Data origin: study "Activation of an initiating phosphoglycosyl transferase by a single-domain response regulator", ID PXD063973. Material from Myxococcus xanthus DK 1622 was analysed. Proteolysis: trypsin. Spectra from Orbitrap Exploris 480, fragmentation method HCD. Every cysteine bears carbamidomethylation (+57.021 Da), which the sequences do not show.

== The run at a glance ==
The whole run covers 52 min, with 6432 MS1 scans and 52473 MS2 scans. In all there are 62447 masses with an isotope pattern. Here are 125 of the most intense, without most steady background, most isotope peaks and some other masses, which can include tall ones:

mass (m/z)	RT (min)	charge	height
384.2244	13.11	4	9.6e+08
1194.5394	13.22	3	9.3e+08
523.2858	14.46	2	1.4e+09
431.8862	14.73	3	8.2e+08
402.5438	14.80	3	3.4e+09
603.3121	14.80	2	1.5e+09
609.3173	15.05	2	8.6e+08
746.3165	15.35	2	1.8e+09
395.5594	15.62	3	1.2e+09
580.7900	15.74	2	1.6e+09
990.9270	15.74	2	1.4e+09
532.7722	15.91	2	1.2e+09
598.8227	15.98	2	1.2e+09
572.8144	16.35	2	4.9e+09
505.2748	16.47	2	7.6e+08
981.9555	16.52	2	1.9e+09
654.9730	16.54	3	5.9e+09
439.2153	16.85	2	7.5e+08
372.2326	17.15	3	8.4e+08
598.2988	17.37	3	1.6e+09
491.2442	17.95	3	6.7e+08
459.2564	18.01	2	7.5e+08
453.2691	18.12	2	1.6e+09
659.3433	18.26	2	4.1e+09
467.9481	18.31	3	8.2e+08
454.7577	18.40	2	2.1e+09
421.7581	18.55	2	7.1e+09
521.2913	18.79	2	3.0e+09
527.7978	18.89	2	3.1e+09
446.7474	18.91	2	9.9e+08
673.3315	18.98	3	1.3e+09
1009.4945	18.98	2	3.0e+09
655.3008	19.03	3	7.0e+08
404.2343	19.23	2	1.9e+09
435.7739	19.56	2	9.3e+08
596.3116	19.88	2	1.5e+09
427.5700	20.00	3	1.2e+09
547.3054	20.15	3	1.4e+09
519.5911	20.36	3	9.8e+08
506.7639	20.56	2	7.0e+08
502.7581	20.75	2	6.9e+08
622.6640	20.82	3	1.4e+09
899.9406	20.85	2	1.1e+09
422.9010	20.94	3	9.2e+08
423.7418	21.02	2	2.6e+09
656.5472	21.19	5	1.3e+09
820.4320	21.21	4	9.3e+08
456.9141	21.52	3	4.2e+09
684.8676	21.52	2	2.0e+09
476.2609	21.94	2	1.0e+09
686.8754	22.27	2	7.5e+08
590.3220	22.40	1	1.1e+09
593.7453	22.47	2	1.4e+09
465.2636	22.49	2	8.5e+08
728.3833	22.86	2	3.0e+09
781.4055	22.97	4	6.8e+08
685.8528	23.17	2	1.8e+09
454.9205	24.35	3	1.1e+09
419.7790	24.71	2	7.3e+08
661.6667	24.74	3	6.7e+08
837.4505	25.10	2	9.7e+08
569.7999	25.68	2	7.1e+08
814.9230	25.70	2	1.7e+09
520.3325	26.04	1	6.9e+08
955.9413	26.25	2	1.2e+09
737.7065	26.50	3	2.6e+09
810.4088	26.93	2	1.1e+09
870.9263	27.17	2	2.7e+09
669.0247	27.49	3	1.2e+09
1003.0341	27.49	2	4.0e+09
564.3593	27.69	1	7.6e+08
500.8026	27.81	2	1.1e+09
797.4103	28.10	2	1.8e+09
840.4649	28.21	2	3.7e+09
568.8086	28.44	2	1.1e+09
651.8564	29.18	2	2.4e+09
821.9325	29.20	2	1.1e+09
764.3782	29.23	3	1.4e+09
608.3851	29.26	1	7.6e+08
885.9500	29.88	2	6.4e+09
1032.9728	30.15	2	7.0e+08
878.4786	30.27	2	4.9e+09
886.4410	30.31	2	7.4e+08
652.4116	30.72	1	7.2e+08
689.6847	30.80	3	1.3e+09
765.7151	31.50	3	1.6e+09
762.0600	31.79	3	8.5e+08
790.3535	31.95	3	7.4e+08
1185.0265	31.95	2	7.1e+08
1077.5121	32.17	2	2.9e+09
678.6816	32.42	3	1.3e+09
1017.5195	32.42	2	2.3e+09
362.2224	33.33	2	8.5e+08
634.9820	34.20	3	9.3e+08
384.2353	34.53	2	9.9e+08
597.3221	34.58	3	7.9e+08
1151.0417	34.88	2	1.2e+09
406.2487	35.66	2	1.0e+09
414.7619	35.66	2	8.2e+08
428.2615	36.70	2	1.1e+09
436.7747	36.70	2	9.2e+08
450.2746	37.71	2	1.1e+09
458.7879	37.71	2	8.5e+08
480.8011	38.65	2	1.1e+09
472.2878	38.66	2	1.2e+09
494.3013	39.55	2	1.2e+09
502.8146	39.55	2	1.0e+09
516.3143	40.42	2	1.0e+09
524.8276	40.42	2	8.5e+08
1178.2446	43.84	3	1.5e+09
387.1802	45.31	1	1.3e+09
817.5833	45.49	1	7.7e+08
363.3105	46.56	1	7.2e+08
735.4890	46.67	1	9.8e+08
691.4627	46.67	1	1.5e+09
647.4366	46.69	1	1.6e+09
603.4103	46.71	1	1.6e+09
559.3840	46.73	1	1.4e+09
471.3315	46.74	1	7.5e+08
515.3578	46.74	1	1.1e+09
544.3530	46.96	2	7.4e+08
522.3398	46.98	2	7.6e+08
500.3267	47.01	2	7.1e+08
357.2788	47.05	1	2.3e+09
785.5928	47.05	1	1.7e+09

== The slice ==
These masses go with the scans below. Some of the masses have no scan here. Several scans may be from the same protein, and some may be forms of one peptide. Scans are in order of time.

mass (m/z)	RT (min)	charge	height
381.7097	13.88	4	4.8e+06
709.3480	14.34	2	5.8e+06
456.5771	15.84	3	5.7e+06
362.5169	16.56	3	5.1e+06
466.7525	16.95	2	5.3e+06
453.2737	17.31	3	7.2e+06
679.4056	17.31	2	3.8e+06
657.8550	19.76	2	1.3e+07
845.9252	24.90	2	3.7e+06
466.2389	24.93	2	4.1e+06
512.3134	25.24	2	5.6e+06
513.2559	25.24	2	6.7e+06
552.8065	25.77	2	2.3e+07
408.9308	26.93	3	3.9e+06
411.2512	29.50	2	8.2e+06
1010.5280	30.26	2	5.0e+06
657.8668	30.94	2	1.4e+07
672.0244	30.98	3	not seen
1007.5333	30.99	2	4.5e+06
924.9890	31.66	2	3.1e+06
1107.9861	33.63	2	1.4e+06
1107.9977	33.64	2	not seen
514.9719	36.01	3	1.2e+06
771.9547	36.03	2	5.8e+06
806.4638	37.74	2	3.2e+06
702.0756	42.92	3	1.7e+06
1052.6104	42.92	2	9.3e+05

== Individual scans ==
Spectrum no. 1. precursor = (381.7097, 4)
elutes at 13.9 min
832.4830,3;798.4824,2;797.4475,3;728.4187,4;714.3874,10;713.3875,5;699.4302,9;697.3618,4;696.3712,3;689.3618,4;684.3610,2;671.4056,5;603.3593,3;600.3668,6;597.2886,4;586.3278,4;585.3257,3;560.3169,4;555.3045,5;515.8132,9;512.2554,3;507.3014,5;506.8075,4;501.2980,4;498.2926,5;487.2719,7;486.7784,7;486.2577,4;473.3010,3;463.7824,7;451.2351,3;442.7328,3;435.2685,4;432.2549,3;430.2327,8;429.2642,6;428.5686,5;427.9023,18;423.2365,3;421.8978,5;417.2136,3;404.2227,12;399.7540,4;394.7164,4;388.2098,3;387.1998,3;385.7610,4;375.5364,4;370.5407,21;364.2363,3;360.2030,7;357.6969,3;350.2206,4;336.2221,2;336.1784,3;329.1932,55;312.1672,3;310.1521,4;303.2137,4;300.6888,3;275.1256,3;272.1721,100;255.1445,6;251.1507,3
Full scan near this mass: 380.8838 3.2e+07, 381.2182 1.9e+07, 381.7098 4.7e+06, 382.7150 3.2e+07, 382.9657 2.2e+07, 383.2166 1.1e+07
Candidate: ELATHLAVEQEKR
Certainty: 99%
Protein: histidine kinase (MXAN_2785, Q1D8M1)
Peak assignments: 303.21 = y2+ | 310.15 = internal-ATH | 336.18 = y5-H2O++ | 370.54 = y9+++ | 394.72 = y6++ | 404.22 = y10+++ | 423.24 = internal-LATH | 427.90 = y11+++ | 430.23 = y7++ | 432.25 = y3+ | 486.78 = y8++ | 555.30 = y9++ | 560.32 = y4+ | 689.36 = y5+
Further peaks fit a co-eluting peptide: LKEDVQVPGR [z=3] - 329.19 = y3+ | 486.26 = b4+ | 585.33 = b5+ | 713.39 = b6+

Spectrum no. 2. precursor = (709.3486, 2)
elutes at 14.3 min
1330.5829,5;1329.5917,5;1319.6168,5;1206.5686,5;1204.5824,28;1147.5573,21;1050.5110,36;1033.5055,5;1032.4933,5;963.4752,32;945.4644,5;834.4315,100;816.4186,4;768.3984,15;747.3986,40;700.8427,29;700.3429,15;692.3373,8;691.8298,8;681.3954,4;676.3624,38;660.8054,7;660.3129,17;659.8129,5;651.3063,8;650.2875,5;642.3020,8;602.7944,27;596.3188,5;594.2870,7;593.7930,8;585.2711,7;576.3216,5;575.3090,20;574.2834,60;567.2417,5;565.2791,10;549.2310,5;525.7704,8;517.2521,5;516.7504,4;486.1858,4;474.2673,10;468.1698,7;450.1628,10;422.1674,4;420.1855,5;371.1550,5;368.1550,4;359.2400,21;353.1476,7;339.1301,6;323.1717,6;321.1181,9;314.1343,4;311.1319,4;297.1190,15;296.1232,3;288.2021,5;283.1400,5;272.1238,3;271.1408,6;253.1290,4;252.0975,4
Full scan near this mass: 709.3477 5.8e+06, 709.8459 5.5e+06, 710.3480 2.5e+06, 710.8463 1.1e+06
Candidate: VNGPSESATTDAIR
Certainty: 99%
Protein: histidine kinase (MXAN_2785, Q1D8M1)
Peak assignments: 253.13 = b3-H2O+ | 271.14 = b3+ | 288.20 = y2+ | 296.12 = internal-PSE-H2O | 314.13 = internal-PSE | 359.24 = y3+ | 371.16 = internal-GPSE | 474.27 = y4+ | 516.75 = y10-H2O++ | 517.25 = y10-H2O++ 13C | 565.28 = y11-H2O++ | 567.24 = b6-NH3+ | 574.28 = y11++ | 575.31 = y5+ | 593.79 = y12-H2O++ | 602.79 = y12++ | 651.31 = y13-NH3++ | 659.81 = y13++ | 676.36 = y6+ | 700.34 = precursor-H2O++ | 700.84 = precursor-NH3++ | 747.40 = y7+ | 816.42 = y8-H2O+ | 834.43 = y8+ | 945.46 = y9-H2O+ | 963.48 = y9+ | 1032.49 = y10-H2O+ | 1033.51 = y10-H2O+ 13C | 1050.51 = y10+ | 1147.56 = y11+ | 1204.58 = y12+

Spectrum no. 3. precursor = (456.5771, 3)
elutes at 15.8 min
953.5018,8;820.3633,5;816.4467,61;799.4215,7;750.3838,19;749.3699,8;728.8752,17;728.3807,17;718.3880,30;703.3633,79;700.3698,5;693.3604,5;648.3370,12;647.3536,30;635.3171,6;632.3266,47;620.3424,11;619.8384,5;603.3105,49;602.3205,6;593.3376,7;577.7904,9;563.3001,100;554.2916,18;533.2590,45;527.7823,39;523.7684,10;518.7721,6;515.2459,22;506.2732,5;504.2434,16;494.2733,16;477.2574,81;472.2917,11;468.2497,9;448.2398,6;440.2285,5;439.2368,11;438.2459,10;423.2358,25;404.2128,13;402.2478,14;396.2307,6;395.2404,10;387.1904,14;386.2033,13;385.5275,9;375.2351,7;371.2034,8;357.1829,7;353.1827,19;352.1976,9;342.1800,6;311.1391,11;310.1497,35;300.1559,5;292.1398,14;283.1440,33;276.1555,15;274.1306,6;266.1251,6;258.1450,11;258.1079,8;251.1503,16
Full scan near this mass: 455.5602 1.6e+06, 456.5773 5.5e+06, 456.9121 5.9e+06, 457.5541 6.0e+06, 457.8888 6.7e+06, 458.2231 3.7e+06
Relative to scan 1, the neutral mass is about 156.10 Da lighter. Shifted by that mass, divided by the ion's charge: that scan's y3+ to 276.16 (y2+ here), y4+ to 404.21 (y3+ here), y5+ to 533.26 (y4+ here), y9++ to 477.26 (y8++ here).
Candidate: ELATHLAVEQEK
Certainty: 99%
Protein: histidine kinase (MXAN_2785, Q1D8M1)
Peak assignments: 251.15 = internal-HL | 258.11 = internal-EQ | 258.15 = y2-H2O+ | 276.16 = y2+ | 292.14 = internal-ATH-H2O | 300.16 = internal-AVE | 310.15 = internal-ATH | 352.20 = internal-THL | 386.20 = y3-H2O+ | 387.19 = y3-NH3+ | 404.21 = y3+ | 423.24 = internal-LATH | 468.25 = y8-H2O++ | 477.26 = y8++ | 515.25 = y4-H2O+ | 518.77 = y9-H2O++ | 527.78 = y9++ | 533.26 = y4+ | 554.29 = y10-H2O++ | 563.30 = y10++ | 619.84 = y11++ | 632.33 = y5+ | 647.35 = b6-H2O+ | 703.36 = y6+ | 718.39 = b7-H2O+ | 799.42 = y7-NH3+ | 816.45 = y7+ | 953.50 = y8+

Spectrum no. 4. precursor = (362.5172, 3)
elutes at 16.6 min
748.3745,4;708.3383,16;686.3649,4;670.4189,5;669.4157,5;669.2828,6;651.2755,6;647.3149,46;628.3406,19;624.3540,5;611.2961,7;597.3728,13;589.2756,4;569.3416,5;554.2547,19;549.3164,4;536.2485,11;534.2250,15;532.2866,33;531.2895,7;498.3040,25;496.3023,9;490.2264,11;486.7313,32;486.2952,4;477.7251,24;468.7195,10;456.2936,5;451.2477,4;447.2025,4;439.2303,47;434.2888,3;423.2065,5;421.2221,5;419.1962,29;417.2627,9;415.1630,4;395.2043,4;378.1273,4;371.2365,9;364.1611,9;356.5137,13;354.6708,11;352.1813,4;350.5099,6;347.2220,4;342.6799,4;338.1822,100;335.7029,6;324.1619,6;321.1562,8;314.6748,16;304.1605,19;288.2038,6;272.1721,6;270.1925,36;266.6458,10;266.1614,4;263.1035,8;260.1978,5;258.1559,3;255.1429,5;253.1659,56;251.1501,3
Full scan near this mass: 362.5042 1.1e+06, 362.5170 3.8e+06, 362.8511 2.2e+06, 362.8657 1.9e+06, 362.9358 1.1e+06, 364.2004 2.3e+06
Candidate: LRFDDTYR
Certainty: 99%
Protein: histidine kinase (MXAN_2785, Q1D8M1)
Peak assignments: 253.17 = b2-NH3+ | 263.10 = internal-FD | 266.65 = b4++ | 270.19 = b2+ | 321.16 = y2-NH3+ | 324.16 = b5++ | 338.18 = y2+ | 356.51 = precursor-H2O+++ | 378.13 = internal-FDD | 417.26 = b3+ | 421.22 = y3-H2O+ | 439.23 = y3+ | 477.73 = y7-H2O++ | 486.73 = y7++ | 532.29 = b4+ | 536.25 = y4-H2O+ | 554.25 = y4+ | 647.31 = b5+ | 651.28 = y5-H2O+ | 669.28 = y5+

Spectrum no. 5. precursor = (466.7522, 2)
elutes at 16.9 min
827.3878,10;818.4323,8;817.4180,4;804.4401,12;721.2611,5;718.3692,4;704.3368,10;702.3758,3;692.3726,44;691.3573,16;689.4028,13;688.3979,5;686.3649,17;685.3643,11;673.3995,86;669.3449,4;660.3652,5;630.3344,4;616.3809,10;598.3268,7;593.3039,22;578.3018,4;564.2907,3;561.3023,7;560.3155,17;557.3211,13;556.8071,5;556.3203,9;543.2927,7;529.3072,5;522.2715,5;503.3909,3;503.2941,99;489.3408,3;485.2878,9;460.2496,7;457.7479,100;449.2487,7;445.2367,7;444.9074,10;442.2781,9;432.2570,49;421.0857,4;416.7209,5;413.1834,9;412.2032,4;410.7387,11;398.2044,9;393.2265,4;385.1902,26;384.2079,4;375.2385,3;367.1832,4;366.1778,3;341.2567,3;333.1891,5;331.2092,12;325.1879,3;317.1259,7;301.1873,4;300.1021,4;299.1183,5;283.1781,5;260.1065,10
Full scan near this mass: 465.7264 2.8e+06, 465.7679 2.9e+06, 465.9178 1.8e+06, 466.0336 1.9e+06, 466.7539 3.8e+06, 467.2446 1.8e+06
Candidate: QMGIATVGR
Certainty: 99%
Protein: histidine kinase (MXAN_2785, Q1D8M1)
Peak assignments: 260.11 = b2+ | 299.12 = b3-H2O+ | 300.10 = b3-NH3+ | 317.13 = b3+ | 331.21 = y3+ | 412.20 = b4-H2O+ | 413.18 = b4-NH3+ | 432.26 = y4+ | 457.75 = precursor-H2O++ | 485.29 = y5-H2O+ | 503.29 = y5+ | 616.38 = y6+ | 673.40 = y7+ | 804.44 = y8+

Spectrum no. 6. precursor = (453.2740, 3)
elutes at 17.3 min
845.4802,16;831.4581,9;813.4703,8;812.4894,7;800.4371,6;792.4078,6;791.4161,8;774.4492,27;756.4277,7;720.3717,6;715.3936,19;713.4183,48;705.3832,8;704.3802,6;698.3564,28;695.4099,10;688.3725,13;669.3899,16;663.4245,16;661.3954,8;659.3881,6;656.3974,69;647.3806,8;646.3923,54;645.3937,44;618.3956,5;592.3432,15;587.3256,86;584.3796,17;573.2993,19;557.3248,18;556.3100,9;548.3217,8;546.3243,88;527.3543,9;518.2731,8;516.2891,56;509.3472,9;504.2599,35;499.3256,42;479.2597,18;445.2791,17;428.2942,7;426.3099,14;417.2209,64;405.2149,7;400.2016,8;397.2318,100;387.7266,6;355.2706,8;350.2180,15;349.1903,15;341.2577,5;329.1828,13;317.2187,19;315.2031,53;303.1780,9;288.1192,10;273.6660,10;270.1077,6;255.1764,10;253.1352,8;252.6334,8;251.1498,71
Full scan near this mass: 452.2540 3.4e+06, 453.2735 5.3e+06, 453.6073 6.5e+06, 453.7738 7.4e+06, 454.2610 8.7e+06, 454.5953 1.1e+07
Candidate: KLLATGEVTQVAK
Certainty: 99%
Protein: histidine kinase (MXAN_2785, Q1D8M1)
Peak assignments: 255.18 = b5-H2O++ | 270.11 = internal-TGE-H2O | 273.67 = y5++ | 288.12 = internal-TGE | 317.22 = y3+ | 329.18 = internal-VTQ | 355.27 = b3+ | 387.73 = y7++ | 426.31 = b4+ | 445.28 = y4+ | 509.35 = b5-H2O+ | 527.35 = b5+ | 546.32 = y5+ | 584.38 = b6+ | 645.39 = y6+ | 695.41 = b7-H2O+ | 713.42 = b7+ | 756.43 = y7-H2O+ | 812.49 = b8+ | 831.46 = y8+
Further peaks fit a co-eluting peptide: KLVTGFQAVNQR [z=3] - 303.18 = y2+ | 341.26 = b3+ | 417.22 = y3+ | 499.33 = b5+ | 516.29 = y4+ | 587.33 = y5+ | 646.39 = b6+ | 774.45 = b7+

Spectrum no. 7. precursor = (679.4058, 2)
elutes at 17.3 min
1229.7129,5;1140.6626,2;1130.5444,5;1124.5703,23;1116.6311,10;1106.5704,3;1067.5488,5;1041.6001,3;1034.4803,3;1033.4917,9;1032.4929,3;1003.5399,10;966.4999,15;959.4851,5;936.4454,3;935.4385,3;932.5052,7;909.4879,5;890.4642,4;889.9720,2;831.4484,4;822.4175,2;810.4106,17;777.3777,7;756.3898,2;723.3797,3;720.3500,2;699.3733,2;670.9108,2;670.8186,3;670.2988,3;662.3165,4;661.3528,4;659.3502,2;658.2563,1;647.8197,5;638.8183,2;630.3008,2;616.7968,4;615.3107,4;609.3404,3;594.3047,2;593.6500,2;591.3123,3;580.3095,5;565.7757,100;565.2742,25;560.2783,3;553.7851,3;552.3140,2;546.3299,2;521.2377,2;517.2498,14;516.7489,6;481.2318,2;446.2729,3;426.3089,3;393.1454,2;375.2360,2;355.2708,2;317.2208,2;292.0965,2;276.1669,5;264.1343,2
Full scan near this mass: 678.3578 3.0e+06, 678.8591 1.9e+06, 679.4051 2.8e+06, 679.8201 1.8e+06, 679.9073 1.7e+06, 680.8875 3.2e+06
The same neutral mass as scan 6, in a different charge state and at about the same time. The peaks in common include scan 6's b3+, b4+, y3+, y5+ and y8+.
Candidate: KLLATGEVTQVAK
Certainty: 90%
Protein: histidine kinase (MXAN_2785, Q1D8M1)
Peak assignments: 317.22 = y3+ | 355.27 = b3+ | 426.31 = b4+ | 546.33 = y5+ | 831.45 = y8+ | 932.51 = y9+ | 1003.54 = y10+ | 1041.60 = b10+ | 1116.63 = y11+ | 1140.66 = b11+ | 1229.71 = y12+

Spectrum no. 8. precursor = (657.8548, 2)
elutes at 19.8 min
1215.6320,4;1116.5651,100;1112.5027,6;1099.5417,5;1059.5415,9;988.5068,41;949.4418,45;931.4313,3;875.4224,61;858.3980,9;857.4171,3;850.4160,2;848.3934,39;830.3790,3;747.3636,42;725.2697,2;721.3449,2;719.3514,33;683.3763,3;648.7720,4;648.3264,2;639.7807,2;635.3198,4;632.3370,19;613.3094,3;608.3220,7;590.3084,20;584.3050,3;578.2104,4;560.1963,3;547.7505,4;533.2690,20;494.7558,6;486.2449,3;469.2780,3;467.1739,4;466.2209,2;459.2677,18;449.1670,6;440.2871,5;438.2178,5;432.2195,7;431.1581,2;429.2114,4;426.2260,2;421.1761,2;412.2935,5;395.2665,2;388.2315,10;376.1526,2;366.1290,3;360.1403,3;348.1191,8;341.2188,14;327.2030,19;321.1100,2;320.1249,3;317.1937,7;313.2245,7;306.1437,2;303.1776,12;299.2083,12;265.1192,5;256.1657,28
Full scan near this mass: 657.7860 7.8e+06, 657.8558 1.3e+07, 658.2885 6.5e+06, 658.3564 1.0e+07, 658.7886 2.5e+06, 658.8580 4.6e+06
Candidate: VVGALQDVTEQR
Certainty: 99%
Protein: histidine kinase (MXAN_2785, Q1D8M1)
Peak assignments: 256.17 = b3+ | 299.21 = a4+ | 303.18 = y2+ | 327.20 = b4+ | 341.22 = internal-VGAL | 412.29 = a5+ | 429.21 = y7-H2O++ | 432.22 = y3+ | 438.22 = y7++ | 440.29 = b5+ | 486.24 = y8-NH3++ | 494.76 = y8++ | 533.27 = y4+ | 608.32 = y11++ | 632.34 = y5+ | 683.38 = b7+ | 747.36 = y6+ | 857.42 = y7-H2O+ | 858.40 = y7-NH3+ | 875.42 = y7+ | 988.51 = y8+ | 1059.54 = y9+ | 1099.54 = y10-NH3+ | 1116.57 = y10+ | 1215.63 = y11+

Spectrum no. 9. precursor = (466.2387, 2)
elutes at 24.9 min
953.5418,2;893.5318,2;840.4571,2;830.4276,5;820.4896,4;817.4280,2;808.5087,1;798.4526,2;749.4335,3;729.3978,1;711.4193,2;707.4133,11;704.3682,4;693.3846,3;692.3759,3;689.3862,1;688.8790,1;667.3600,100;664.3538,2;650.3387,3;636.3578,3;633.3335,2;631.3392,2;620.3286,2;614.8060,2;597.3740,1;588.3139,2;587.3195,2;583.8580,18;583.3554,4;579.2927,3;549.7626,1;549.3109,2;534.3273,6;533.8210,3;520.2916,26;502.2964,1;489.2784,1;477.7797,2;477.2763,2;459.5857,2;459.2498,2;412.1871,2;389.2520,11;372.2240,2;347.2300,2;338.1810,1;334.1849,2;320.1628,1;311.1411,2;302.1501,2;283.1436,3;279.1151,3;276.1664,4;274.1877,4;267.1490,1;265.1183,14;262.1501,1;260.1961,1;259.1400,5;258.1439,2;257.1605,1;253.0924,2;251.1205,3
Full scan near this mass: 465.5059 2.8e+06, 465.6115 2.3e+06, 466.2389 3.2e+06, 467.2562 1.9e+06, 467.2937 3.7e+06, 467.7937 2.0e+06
Candidate: TYFMLTR
Certainty: 99%
Protein: histidine kinase (MXAN_2785, Q1D8M1)
Peak assignments: 251.12 = internal-FM-CO | 259.14 = y2-NH3+ | 265.12 = b2+ | 276.17 = y2+ | 279.12 = internal-FM | 283.14 = internal-YF-CO | 311.14 = internal-YF | 334.18 = y5++ | 372.22 = y3-NH3+ | 389.25 = y3+ | 412.19 = b3+ | 520.29 = y4+ | 650.34 = y5-NH3+ | 667.36 = y5+ | 830.43 = y6+

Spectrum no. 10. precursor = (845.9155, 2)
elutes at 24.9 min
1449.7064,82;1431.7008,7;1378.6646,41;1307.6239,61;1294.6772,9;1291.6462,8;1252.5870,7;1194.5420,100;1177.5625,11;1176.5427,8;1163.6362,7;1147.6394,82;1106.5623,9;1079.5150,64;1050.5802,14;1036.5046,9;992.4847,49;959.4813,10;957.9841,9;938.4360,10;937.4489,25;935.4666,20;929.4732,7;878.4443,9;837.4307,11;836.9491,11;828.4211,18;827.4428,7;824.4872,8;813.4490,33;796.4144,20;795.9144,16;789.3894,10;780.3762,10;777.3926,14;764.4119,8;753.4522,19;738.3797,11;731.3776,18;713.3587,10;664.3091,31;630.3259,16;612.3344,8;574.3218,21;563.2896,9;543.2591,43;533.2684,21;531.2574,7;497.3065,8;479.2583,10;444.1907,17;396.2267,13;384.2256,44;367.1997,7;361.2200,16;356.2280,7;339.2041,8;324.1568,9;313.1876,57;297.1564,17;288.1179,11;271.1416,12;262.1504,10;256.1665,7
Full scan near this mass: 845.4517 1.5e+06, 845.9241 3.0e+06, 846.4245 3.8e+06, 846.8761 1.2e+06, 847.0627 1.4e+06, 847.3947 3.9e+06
Candidate: IQAALDSGGTIMGDVSR
Certainty: 90%
Protein: histidine kinase (MXAN_2785, Q1D8M1)
Peak assignments: 256.17 = internal-AAL | 262.15 = y2+ | 271.14 = internal-QAA | 313.19 = b3+ | 356.23 = a4+ | 361.22 = y3+ | 367.20 = b4-NH3+ | 384.23 = b4+ | 497.31 = b5+ | 531.26 = y11-H2O++ | 533.27 = y5+ | 612.33 = b6+ | 664.31 = y6+ | 738.38 = b8-H2O+ | 777.39 = y7+ | 780.38 = y16-H2O++ | 789.39 = y16++ | 878.44 = y8+ | 935.47 = y9+ | 992.48 = y10+ | 1079.52 = y11+ | 1176.54 = y12-H2O+ | 1194.54 = y12+ | 1307.62 = y13+ | 1378.66 = y14+ | 1431.70 = y15-H2O+ | 1449.71 = y15+

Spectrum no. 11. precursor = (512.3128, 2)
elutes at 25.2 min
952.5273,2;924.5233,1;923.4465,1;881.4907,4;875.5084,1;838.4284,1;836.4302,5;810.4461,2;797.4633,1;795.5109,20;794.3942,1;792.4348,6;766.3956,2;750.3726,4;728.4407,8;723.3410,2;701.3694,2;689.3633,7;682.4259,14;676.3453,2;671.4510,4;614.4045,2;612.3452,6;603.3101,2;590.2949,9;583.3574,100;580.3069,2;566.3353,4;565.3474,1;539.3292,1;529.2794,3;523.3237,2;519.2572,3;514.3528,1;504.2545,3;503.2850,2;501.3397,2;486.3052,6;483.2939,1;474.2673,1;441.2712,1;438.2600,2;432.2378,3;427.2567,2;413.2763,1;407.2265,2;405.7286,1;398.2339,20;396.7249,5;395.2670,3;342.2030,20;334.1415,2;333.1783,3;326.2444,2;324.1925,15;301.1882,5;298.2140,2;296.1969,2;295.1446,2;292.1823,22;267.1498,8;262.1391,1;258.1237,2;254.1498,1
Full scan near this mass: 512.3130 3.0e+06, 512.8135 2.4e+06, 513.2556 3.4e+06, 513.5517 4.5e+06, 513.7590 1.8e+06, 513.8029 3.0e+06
Candidate: EVLVPPTLR
Certainty: 99%
Protein: histidine kinase (MXAN_2785, Q1D8M1)
Peak assignments: 292.18 = y5++ | 324.19 = b3-H2O+ | 342.20 = b3+ | 413.28 = a4+ | 441.27 = b4+ | 486.31 = y4+ | 565.35 = y5-H2O+ | 566.34 = y5-NH3+ | 583.36 = y5+ | 682.43 = y6+ | 795.51 = y7+

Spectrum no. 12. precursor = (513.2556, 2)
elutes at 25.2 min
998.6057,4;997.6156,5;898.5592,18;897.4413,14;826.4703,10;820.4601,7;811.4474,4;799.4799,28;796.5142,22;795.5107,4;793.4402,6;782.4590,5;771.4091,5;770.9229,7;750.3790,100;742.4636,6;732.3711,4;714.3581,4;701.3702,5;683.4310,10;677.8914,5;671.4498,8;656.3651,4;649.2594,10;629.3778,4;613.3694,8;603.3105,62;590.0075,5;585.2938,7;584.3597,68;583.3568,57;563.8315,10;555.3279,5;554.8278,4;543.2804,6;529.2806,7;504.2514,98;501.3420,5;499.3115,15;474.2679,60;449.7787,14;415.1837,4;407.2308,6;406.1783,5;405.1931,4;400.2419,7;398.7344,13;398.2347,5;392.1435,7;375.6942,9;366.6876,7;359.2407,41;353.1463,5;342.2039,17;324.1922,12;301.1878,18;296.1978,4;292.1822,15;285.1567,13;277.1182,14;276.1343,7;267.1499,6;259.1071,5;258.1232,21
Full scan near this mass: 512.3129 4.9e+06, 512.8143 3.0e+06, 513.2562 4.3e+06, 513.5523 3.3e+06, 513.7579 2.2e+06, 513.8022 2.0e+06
Candidate: QFFEDLAR
Certainty: 99%
Protein: histidine kinase (MXAN_2785, Q1D8M1)
Peak assignments: 258.12 = b2-H2O+ | 259.11 = b2-NH3+ | 276.13 = b2+ | 277.12 = internal-FE | 359.24 = y3+ | 366.69 = y6-H2O++ | 375.69 = y6++ | 392.14 = internal-FED | 405.19 = b3-H2O+ | 406.18 = b3-NH3+ | 474.27 = y4+ | 504.25 = precursor-H2O++ | 585.29 = y5-H2O+ | 603.31 = y5+ | 649.26 = b5-H2O+ | 732.37 = y6-H2O+ | 750.38 = y6+ | 897.44 = y7+
Further peaks fit a co-eluting peptide: GIIKVGEEVEVVGLRPTQK [z=4] - 629.38 = y5+ | 799.48 = y7+ | 826.47 = b8+ | 997.62 = y9+

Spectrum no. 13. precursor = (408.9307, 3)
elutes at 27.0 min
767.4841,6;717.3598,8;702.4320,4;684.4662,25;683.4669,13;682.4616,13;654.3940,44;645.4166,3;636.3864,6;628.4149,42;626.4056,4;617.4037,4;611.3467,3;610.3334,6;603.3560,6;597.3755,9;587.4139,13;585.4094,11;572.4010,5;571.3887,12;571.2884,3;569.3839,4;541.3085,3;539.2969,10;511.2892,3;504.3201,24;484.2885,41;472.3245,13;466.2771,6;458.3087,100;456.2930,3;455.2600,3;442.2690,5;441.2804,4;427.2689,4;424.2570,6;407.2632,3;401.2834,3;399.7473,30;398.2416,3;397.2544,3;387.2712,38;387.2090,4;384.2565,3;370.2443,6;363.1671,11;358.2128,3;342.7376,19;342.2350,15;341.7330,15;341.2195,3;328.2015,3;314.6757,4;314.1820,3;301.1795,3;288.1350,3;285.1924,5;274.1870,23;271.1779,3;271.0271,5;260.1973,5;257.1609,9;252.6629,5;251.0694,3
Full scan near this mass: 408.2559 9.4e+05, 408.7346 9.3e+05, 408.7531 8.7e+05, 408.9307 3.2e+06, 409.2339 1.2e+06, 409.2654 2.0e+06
Candidate: KAGGLGLGLAIVR
Certainty: 99%
Protein: histidine kinase (MXAN_2785, Q1D8M1)
Peak assignments: 257.16 = b3+ | 274.19 = y2+ | 314.18 = b4+ | 341.22 = internal-GLGL | 370.24 = y3-NH3+ | 387.27 = y3+ | 427.27 = b5+ | 441.28 = y4-NH3+ | 456.29 = a6+ | 458.31 = y4+ | 466.28 = b6-H2O+ | 484.29 = b6+ | 571.39 = y5+ | 597.38 = b7+ | 628.41 = y6+ | 636.39 = b8-H2O+ | 654.39 = b8+ | 767.48 = b9+

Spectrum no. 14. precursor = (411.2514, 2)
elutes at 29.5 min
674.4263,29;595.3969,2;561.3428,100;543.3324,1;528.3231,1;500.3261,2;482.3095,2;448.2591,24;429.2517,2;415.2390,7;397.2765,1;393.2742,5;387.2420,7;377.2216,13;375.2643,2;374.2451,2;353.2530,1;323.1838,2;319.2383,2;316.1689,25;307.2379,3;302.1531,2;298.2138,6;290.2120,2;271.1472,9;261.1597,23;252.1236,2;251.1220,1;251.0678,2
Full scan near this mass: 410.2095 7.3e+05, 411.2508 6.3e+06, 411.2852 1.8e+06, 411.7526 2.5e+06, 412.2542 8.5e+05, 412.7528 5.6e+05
Candidate: FLLAMVK
Certainty: 99%
Protein: histidine kinase (MXAN_2785, Q1D8M1)
Peak assignments: 261.16 = b2+ | 298.21 = internal-LLA | 302.15 = internal-AMV | 316.17 = internal-LAM | 374.25 = b3+ | 377.22 = y3+ | 415.24 = internal-LAMV | 429.25 = internal-LLAM | 448.26 = y4+ | 561.34 = y5+ | 674.43 = y6+

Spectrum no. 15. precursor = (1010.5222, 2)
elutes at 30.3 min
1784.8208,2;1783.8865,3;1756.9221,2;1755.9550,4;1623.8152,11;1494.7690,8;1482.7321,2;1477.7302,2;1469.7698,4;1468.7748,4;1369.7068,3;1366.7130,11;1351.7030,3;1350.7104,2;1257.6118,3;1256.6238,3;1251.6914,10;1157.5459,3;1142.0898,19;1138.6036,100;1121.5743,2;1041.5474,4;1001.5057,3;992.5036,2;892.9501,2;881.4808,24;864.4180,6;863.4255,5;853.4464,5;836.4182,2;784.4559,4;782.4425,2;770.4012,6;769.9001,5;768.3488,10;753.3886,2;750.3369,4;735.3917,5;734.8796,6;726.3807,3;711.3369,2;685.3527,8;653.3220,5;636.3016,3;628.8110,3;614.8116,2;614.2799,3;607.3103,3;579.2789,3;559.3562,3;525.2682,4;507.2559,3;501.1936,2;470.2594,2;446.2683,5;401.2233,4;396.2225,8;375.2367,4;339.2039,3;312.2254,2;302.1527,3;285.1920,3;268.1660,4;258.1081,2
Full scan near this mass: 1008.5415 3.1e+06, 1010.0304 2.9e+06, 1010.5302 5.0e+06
Candidate: GPLQEQDIPCPPQLASLR with an M+1 precursor
Certainty: 99%
Protein: histidine kinase (MXAN_2785, Q1D8M1)
Peak assignments: 258.11 = internal-QE | 268.17 = b3+ | 339.20 = internal-PLQ | 375.24 = y3+ | 396.22 = b4+ | 446.27 = y4+ | 501.19 = internal-QEQD | 507.26 = b5-H2O+ | 525.27 = b5+ | 559.36 = y5+ | 636.30 = b6-NH3+ | 653.32 = b6+ | 750.34 = b7-H2O+ | 768.35 = b7+ | 784.46 = y7+ | 863.43 = b8-H2O+ | 864.42 = b8-NH3+ | 1001.51 = precursor-NH3++ | 1041.55 = y9+ | 1121.57 = y10-NH3+ | 1138.60 = y10+ | 1251.69 = y11+ | 1366.71 = y12+ | 1477.73 = y13-NH3+ | 1494.77 = y13+ | 1623.82 = y14+

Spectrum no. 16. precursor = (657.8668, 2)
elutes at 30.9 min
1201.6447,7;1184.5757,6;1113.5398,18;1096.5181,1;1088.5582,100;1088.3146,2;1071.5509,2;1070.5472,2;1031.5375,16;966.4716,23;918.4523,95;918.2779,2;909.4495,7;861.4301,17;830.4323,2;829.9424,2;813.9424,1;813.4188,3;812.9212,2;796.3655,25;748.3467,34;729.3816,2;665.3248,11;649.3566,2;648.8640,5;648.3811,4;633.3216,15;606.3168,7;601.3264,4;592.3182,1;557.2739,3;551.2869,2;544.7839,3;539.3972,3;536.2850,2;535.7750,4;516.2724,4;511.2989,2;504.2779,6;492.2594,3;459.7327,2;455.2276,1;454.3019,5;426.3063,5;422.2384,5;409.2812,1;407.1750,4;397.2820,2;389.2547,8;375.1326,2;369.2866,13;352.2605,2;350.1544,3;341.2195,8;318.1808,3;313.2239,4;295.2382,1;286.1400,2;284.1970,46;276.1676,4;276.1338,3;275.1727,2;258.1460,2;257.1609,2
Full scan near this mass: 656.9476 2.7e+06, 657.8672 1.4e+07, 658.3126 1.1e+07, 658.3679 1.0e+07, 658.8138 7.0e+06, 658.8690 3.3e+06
Candidate: LLGLGLDEDITR
Certainty: 99%
Protein: histidine kinase (MXAN_2785, Q1D8M1)
Peak assignments: 276.17 = y2+ | 284.20 = b3+ | 286.14 = internal-GLD | 341.22 = internal-LGLG | 369.29 = a4+ | 389.25 = y3+ | 397.28 = b4+ | 426.31 = a5+ | 454.30 = b5+ | 459.73 = y8++ | 504.28 = y4+ | 516.27 = y9++ | 535.78 = y10-H2O++ | 544.78 = y10++ | 592.32 = y11-H2O++ | 601.33 = y11++ | 633.32 = y5+ | 648.86 = precursor-H2O++ | 649.36 = precursor-NH3++ | 748.35 = y6+ | 861.43 = y7+ | 918.45 = y8+ | 1031.54 = y9+ | 1070.55 = y10-H2O+ | 1071.55 = y10-H2O+ 13C | 1088.56 = y10+ | 1201.64 = y11+
Further peaks fit a co-eluting peptide: MAFGIMNEFQK [z=2] - 275.17 = y2+ | 350.15 = b3+ | 407.18 = b4+ | 422.24 = y3+ | 551.29 = y4+ | 665.32 = y5+ | 796.37 = y6+ | 909.45 = y7+ | 966.47 = y8+ | 1113.54 = y9+ | 1184.58 = y10+

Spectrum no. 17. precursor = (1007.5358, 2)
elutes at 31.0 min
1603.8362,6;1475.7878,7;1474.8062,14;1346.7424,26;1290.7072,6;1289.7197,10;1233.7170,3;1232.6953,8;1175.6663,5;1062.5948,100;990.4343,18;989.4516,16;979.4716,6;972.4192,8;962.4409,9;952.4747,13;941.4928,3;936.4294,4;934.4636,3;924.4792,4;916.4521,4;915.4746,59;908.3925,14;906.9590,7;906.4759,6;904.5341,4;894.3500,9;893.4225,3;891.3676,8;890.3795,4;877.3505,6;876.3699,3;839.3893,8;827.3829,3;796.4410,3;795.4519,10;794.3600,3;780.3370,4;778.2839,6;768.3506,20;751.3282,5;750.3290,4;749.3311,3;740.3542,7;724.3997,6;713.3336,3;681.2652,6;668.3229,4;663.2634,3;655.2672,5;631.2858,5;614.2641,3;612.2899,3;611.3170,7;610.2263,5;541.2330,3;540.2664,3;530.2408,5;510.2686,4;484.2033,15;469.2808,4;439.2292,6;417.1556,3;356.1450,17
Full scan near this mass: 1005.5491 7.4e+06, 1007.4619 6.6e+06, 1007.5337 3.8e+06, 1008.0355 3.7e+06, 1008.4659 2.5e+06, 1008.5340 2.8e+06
Candidate: ALPEEQGGGIPAVALTAYTR
Certainty: 99%
Protein: histidine kinase (MXAN_2785, Q1D8M1)
Peak assignments: 356.15 = internal-PEE | 439.23 = y3+ | 484.20 = internal-PEEQ | 510.27 = y4+ | 540.27 = b5+ | 611.32 = y5+ | 668.32 = b6+ | 724.40 = y6+ | 839.39 = b9+ | 906.48 = y18-H2O++ | 906.96 = y18-NH3++ | 915.47 = y18++ | 924.48 = a10+ | 934.46 = b10-H2O+ | 952.47 = b10+ | 1062.59 = y10+ | 1175.67 = y11+ | 1232.70 = y12+ | 1289.72 = y13+ | 1346.74 = y14+ | 1474.81 = y15+ | 1603.84 = y16+

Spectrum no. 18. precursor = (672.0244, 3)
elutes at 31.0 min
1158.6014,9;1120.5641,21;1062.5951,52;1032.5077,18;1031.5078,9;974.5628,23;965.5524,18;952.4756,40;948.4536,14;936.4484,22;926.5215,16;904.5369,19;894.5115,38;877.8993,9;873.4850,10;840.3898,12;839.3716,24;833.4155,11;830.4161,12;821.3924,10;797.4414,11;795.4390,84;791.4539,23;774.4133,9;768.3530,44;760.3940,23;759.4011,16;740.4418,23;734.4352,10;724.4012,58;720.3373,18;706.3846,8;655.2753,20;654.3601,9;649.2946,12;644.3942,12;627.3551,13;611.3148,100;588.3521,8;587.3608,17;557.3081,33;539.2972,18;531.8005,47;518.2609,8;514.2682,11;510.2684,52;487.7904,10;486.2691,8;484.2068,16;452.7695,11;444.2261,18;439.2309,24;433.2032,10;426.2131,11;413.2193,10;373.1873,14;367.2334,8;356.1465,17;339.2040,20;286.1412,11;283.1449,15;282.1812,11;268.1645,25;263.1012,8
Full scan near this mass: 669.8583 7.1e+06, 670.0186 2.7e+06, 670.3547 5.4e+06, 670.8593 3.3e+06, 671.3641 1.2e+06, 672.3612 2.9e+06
Same neutral mass as scan 17, in a different charge state and at about the same time. Recurring here: that scan's b10+, y3+, y4+, y5+, y6+ and y10+.
Candidate: ALPEEQGGGIPAVALTAYTR
Certainty: 99%
Protein: histidine kinase (MXAN_2785, Q1D8M1)
Peak assignments: 268.16 = internal-GIP | 282.18 = b3+ | 339.20 = internal-GIPA | 356.15 = internal-PEE | 439.23 = y3+ | 484.21 = internal-PEEQ | 510.27 = y4+ | 531.80 = y10++ | 611.31 = y5+ | 706.38 = y6-H2O+ | 724.40 = y6+ | 795.44 = y7+ | 894.51 = y8+ | 952.48 = b10+ | 965.55 = y9+ | 1031.51 = b11-H2O+ | 1032.51 = b11-NH3+ | 1062.60 = y10+ | 1120.56 = b12+

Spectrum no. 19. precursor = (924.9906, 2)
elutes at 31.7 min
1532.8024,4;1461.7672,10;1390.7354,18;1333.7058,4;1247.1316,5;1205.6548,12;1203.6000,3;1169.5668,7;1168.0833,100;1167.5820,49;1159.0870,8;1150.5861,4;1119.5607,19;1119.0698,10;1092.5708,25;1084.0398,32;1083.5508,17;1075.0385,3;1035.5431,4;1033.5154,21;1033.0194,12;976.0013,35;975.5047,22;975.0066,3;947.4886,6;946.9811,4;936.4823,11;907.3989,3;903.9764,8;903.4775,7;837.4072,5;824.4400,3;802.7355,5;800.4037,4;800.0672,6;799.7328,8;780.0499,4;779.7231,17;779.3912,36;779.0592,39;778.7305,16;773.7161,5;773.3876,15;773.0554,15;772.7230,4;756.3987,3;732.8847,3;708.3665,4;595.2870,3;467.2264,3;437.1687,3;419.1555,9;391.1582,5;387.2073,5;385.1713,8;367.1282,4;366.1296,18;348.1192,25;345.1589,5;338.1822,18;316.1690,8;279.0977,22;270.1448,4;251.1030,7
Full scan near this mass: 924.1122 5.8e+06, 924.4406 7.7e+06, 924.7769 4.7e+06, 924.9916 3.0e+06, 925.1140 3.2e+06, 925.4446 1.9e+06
Candidate: MALAAGQLGVVELQYER with an M+1 precursor
Certainty: 90%
Protein: histidine kinase (MXAN_2785, Q1D8M1)
Peak assignments: 316.17 = b3+ | 387.21 = b4+ | 467.23 = y3+ | 595.29 = y4+ | 708.37 = y5+ | 756.40 = b8+ | 837.41 = y6+ | 936.48 = y7+ | 1035.54 = y8+ | 1092.57 = y9+ | 1205.65 = y10+ | 1333.71 = y11+ | 1390.74 = y12+ | 1461.77 = y13+ | 1532.80 = y14+

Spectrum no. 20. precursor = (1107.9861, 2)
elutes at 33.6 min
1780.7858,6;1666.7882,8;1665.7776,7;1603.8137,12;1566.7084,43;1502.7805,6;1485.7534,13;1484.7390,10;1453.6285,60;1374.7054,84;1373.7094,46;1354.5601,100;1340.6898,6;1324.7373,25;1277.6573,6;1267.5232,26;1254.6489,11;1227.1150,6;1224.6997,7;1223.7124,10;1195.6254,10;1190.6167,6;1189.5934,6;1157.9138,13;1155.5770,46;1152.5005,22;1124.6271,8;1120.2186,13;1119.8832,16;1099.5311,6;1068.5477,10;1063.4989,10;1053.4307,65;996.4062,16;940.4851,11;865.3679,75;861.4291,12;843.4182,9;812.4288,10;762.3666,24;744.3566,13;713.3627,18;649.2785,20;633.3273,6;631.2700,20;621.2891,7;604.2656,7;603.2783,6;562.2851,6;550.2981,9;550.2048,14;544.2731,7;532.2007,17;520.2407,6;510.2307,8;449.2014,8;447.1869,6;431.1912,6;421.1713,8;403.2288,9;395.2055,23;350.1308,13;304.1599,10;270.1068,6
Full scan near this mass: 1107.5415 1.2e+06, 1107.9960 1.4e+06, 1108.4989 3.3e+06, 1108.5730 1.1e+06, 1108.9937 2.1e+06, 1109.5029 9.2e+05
Candidate: EASFDVLVSDVGMPEEDGYR
Certainty: 90%
Protein: histidine kinase (MXAN_2785, Q1D8M1)
Peak assignments: 270.11 = b3-H2O+ | 395.21 = y3+ | 421.17 = internal-ASFD | 449.20 = internal-SFDV | 510.23 = y4+ | 532.20 = b5-H2O+ | 621.29 = a6+ | 631.27 = b6-H2O+ | 649.28 = b6+ | 744.36 = b7-H2O+ | 762.37 = b7+ | 843.42 = b8-H2O+ | 861.43 = b8+ | 865.37 = y7+ | 996.41 = y8+ | 1053.43 = y9+ | 1063.50 = b10+ | 1152.50 = y10+ | 1267.52 = y11+ | 1354.56 = y12+ | 1453.63 = y13+ | 1566.71 = y14+ | 1665.78 = y15+ | 1666.79 = y15+ 13C | 1780.79 = y16+

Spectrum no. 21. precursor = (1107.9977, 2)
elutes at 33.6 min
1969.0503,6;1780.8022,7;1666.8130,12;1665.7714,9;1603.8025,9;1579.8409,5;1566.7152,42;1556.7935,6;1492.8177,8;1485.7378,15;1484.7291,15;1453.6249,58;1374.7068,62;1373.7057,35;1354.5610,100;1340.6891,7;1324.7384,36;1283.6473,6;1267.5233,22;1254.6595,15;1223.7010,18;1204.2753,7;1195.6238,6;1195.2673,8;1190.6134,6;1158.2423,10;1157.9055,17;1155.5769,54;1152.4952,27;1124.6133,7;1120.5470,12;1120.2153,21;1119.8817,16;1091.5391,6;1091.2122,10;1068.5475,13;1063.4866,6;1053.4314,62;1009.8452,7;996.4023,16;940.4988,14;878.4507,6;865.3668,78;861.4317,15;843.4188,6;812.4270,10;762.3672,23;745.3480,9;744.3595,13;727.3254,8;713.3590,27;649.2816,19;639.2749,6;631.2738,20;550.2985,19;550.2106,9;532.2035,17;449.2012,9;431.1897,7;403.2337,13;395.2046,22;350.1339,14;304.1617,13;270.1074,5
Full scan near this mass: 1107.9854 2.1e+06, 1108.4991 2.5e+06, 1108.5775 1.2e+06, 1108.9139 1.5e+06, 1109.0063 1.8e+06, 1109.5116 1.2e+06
The same precursor as scan 20 and at about the same time. Shared peaks include that scan's y9+, y10+, y11+, y12+, y13+, y14+, y15+ and y16+.
Candidate: EASFDVLVSDVGMPEEDGYR
Certainty: 99%
Protein: histidine kinase (MXAN_2785, Q1D8M1)
Peak assignments: 270.11 = b3-H2O+ | 350.13 = internal-SFD | 395.20 = y3+ | 449.20 = internal-SFDV | 532.20 = b5-H2O+ | 550.21 = b5+ | 631.27 = b6-H2O+ | 639.27 = y5+ | 649.28 = b6+ | 727.33 = y13++ | 744.36 = b7-H2O+ | 762.37 = b7+ | 843.42 = b8-H2O+ | 861.43 = b8+ | 865.37 = y7+ | 996.40 = y8+ | 1053.43 = y9+ | 1063.49 = b10+ | 1152.50 = y10+ | 1267.52 = y11+ | 1354.56 = y12+ | 1453.62 = y13+ | 1566.72 = y14+ | 1665.77 = y15+ | 1780.80 = y16+

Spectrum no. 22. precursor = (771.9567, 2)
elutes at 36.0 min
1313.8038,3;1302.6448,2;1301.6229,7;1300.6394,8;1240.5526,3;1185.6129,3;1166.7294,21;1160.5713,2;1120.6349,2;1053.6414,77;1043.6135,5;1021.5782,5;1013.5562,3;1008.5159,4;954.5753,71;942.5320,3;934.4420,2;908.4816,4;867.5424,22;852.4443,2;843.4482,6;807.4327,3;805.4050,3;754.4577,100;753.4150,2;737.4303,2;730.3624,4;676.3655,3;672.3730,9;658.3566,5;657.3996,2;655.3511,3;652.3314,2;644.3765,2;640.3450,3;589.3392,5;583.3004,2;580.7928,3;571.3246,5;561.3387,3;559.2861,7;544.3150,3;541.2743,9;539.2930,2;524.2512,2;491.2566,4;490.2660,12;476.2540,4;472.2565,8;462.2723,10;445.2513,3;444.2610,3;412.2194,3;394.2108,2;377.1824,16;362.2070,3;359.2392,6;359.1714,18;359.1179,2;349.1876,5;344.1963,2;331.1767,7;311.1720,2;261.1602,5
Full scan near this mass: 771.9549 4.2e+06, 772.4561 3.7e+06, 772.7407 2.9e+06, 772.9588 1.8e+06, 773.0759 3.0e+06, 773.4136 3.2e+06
Candidate: GATFIVSLPQAVALR
Certainty: 99%
Protein: histidine kinase (MXAN_2785, Q1D8M1)
Peak assignments: 261.16 = internal-FI | 344.20 = internal-TFI-H2O | 349.19 = a4+ | 359.17 = b4-H2O+ | 359.24 = y3+ | 362.21 = internal-TFI | 377.18 = b4+ | 462.27 = a5+ | 472.26 = b5-H2O+ | 490.27 = b5+ | 561.34 = a6+ | 571.32 = b6-H2O+ | 589.34 = b6+ | 657.40 = y6+ | 658.36 = b7-H2O+ | 676.37 = b7+ | 737.43 = y7-NH3+ | 754.46 = y7+ | 867.54 = y8+ | 954.58 = y9+ | 1053.64 = y10+ | 1166.73 = y11+ | 1313.80 = y12+
Further peaks fit a co-eluting peptide: TPDAPAVSLESQVLTYAQLNAK [z=3] - 644.38 = y6+ | 652.33 = b7+ | 807.43 = y7+ | 852.44 = b9+ | 908.48 = y8+ | 1120.63 = y10+

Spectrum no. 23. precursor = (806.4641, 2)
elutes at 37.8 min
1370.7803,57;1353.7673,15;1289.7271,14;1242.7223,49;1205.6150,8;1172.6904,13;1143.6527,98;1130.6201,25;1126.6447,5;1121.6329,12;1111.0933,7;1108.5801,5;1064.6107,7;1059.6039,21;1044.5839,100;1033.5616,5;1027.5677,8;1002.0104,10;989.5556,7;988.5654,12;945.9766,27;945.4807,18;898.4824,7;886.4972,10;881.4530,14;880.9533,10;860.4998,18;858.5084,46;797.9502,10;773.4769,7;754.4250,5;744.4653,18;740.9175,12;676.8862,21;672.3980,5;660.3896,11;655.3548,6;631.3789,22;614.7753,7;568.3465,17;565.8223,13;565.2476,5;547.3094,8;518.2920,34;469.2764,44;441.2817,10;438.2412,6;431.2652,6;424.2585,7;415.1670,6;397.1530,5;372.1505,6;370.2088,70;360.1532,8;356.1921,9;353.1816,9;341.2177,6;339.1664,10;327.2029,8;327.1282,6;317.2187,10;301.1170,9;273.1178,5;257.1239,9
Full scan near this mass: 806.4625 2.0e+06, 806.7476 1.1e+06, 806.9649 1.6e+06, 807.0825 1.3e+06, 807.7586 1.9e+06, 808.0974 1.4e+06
Candidate: LQQVVWNLLSNAVK
Certainty: 99%
Protein: histidine kinase (MXAN_2785, Q1D8M1)
Peak assignments: 257.12 = internal-QQ | 273.12 = internal-SNA | 317.22 = y3+ | 327.20 = internal-QVV | 341.22 = internal-NLL | 353.18 = b3-NH3+ | 356.19 = internal-QQV | 370.21 = b3+ | 431.27 = y4+ | 441.28 = a4+ | 469.28 = b4+ | 518.29 = y5+ | 568.35 = b5+ | 631.38 = y6+ | 676.89 = y12-H2O++ | 740.92 = y13-H2O++ | 744.47 = y7+ | 754.43 = b6+ | 797.95 = precursor-NH3++ | 858.51 = y8+ | 1027.57 = y9-NH3+ | 1044.58 = y9+ | 1143.65 = y10+ | 1242.72 = y11+ | 1370.78 = y12+
Further peaks fit a co-eluting peptide: VVLARPLDAEGPAPFDVVDVLAR [z=3] - 886.50 = y8+ | 1033.56 = y9+ | 1064.61 = b10+ | 1121.63 = b11+ | 1130.62 = y10+ | 1289.73 = b13+

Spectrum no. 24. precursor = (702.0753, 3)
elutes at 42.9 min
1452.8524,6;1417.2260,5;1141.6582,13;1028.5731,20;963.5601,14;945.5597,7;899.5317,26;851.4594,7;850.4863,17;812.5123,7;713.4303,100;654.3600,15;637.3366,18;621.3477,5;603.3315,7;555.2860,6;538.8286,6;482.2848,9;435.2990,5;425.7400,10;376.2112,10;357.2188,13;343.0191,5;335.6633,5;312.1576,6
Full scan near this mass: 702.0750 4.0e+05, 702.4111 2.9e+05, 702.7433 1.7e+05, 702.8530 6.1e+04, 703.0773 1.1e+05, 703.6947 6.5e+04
Candidate: QAVAANVPVLLESVPSLLGAR
Certainty: 45%
Also possible: QAVAANVPVLLESVPSILGAR (confidence 45%)
Protein: histidine kinase (MXAN_2785, Q1D8M1)
Peak assignments under the best match: 357.22 = y7++ | 555.29 = b6+ | 637.34 = b7-NH3+ | 654.36 = b7+ | 713.43 = y7+ | 850.49 = b9+ | 899.53 = y9+ | 945.56 = b10-H2O+ | 963.56 = b10+ | 1028.57 = y10+ | 1141.66 = y11+

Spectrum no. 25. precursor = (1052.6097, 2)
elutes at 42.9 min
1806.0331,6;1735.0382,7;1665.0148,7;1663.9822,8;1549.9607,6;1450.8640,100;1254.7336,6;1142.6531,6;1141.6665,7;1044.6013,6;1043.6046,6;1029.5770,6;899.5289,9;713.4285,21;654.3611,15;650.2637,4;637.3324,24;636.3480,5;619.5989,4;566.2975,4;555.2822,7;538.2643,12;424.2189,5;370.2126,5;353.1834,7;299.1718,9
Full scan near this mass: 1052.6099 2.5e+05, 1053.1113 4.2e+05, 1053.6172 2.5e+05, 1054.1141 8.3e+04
Candidate: QAVAANVPVLLESVPSLLGAR
Certainty: 45%
Also possible: QAVAANVPVLLESVPSILGAR (confidence 45%)
Protein: histidine kinase (MXAN_2785, Q1D8M1)
Peak assignments under the best match: 299.17 = b3+ | 353.18 = b4-NH3+ | 370.21 = b4+ | 424.22 = b5-NH3+ | 538.26 = b6-NH3+ | 555.28 = b6+ | 636.35 = b7-H2O+ | 637.33 = b7-NH3+ | 654.36 = b7+ | 713.43 = y7+ | 899.53 = y9+ | 1043.60 = precursor-H2O++ | 1141.67 = y11+ | 1254.73 = y12+ | 1450.86 = y14+ | 1549.96 = y15+ | 1663.98 = y16+ | 1735.04 = y17+ | 1806.03 = y18+

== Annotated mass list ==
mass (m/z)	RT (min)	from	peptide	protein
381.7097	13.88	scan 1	ELATHLAVEQEKR	histidine kinase (Q1D8M1)
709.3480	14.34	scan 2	VNGPSESATTDAIR	histidine kinase (Q1D8M1)
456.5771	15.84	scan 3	ELATHLAVEQEK	histidine kinase (Q1D8M1)
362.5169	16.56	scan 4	LRFDDTYR	histidine kinase (Q1D8M1)
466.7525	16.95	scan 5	QMGIATVGR	histidine kinase (Q1D8M1)
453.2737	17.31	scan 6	KLLATGEVTQVAK	histidine kinase (Q1D8M1)
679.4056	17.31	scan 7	KLLATGEVTQVAK	histidine kinase (Q1D8M1)
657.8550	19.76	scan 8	VVGALQDVTEQR	histidine kinase (Q1D8M1)
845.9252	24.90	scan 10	IQAALDSGGTIMGDVSR	histidine kinase (Q1D8M1)
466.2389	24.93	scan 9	TYFMLTR	histidine kinase (Q1D8M1)
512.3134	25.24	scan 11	EVLVPPTLR	histidine kinase (Q1D8M1)
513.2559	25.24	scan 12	QFFEDLAR	histidine kinase (Q1D8M1)
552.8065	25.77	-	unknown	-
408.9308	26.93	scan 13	KAGGLGLGLAIVR	histidine kinase (Q1D8M1)
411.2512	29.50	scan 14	FLLAMVK	histidine kinase (Q1D8M1)
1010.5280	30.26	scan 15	GPLQEQDIPCPPQLASLR with an M+1 precursor	histidine kinase (Q1D8M1)
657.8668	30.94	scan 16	LLGLGLDEDITR	histidine kinase (Q1D8M1)
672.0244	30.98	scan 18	ALPEEQGGGIPAVALTAYTR	histidine kinase (Q1D8M1)
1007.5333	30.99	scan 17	ALPEEQGGGIPAVALTAYTR	histidine kinase (Q1D8M1)
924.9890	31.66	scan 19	MALAAGQLGVVELQYER with an M+1 precursor	histidine kinase (Q1D8M1)
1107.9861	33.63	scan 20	EASFDVLVSDVGMPEEDGYR	histidine kinase (Q1D8M1)
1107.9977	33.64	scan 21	EASFDVLVSDVGMPEEDGYR	histidine kinase (Q1D8M1)
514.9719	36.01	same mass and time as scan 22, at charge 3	GATFIVSLPQAVALR	histidine kinase (Q1D8M1)
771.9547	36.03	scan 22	GATFIVSLPQAVALR	histidine kinase (Q1D8M1)
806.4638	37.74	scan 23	LQQVVWNLLSNAVK	histidine kinase (Q1D8M1)
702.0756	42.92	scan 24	QAVAANVPVLLESVPSLLGAR (I or L uncertain)	histidine kinase (Q1D8M1)
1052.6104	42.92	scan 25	QAVAANVPVLLESVPSLLGAR (I or L uncertain)	histidine kinase (Q1D8M1)

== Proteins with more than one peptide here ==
- Scans 1, 2, 3, 4, 5, 6, 7, 8, 9, 10, 11, 12, 13, 14, 15, 16, 17, 18, 19, 20, 21, 22, 23, 24 and 25: 21 peptides of histidine kinase (MXAN_2785, Q1D8M1). These scans cover residues 171-190, 243-256, 308-328, 365-393, 432-448, 516-522, 534-545, 584-595, 656-664, 795-825, 877-889, 909-923, 925-951, 991-1010 and 1017-1036 of its 1077 residues.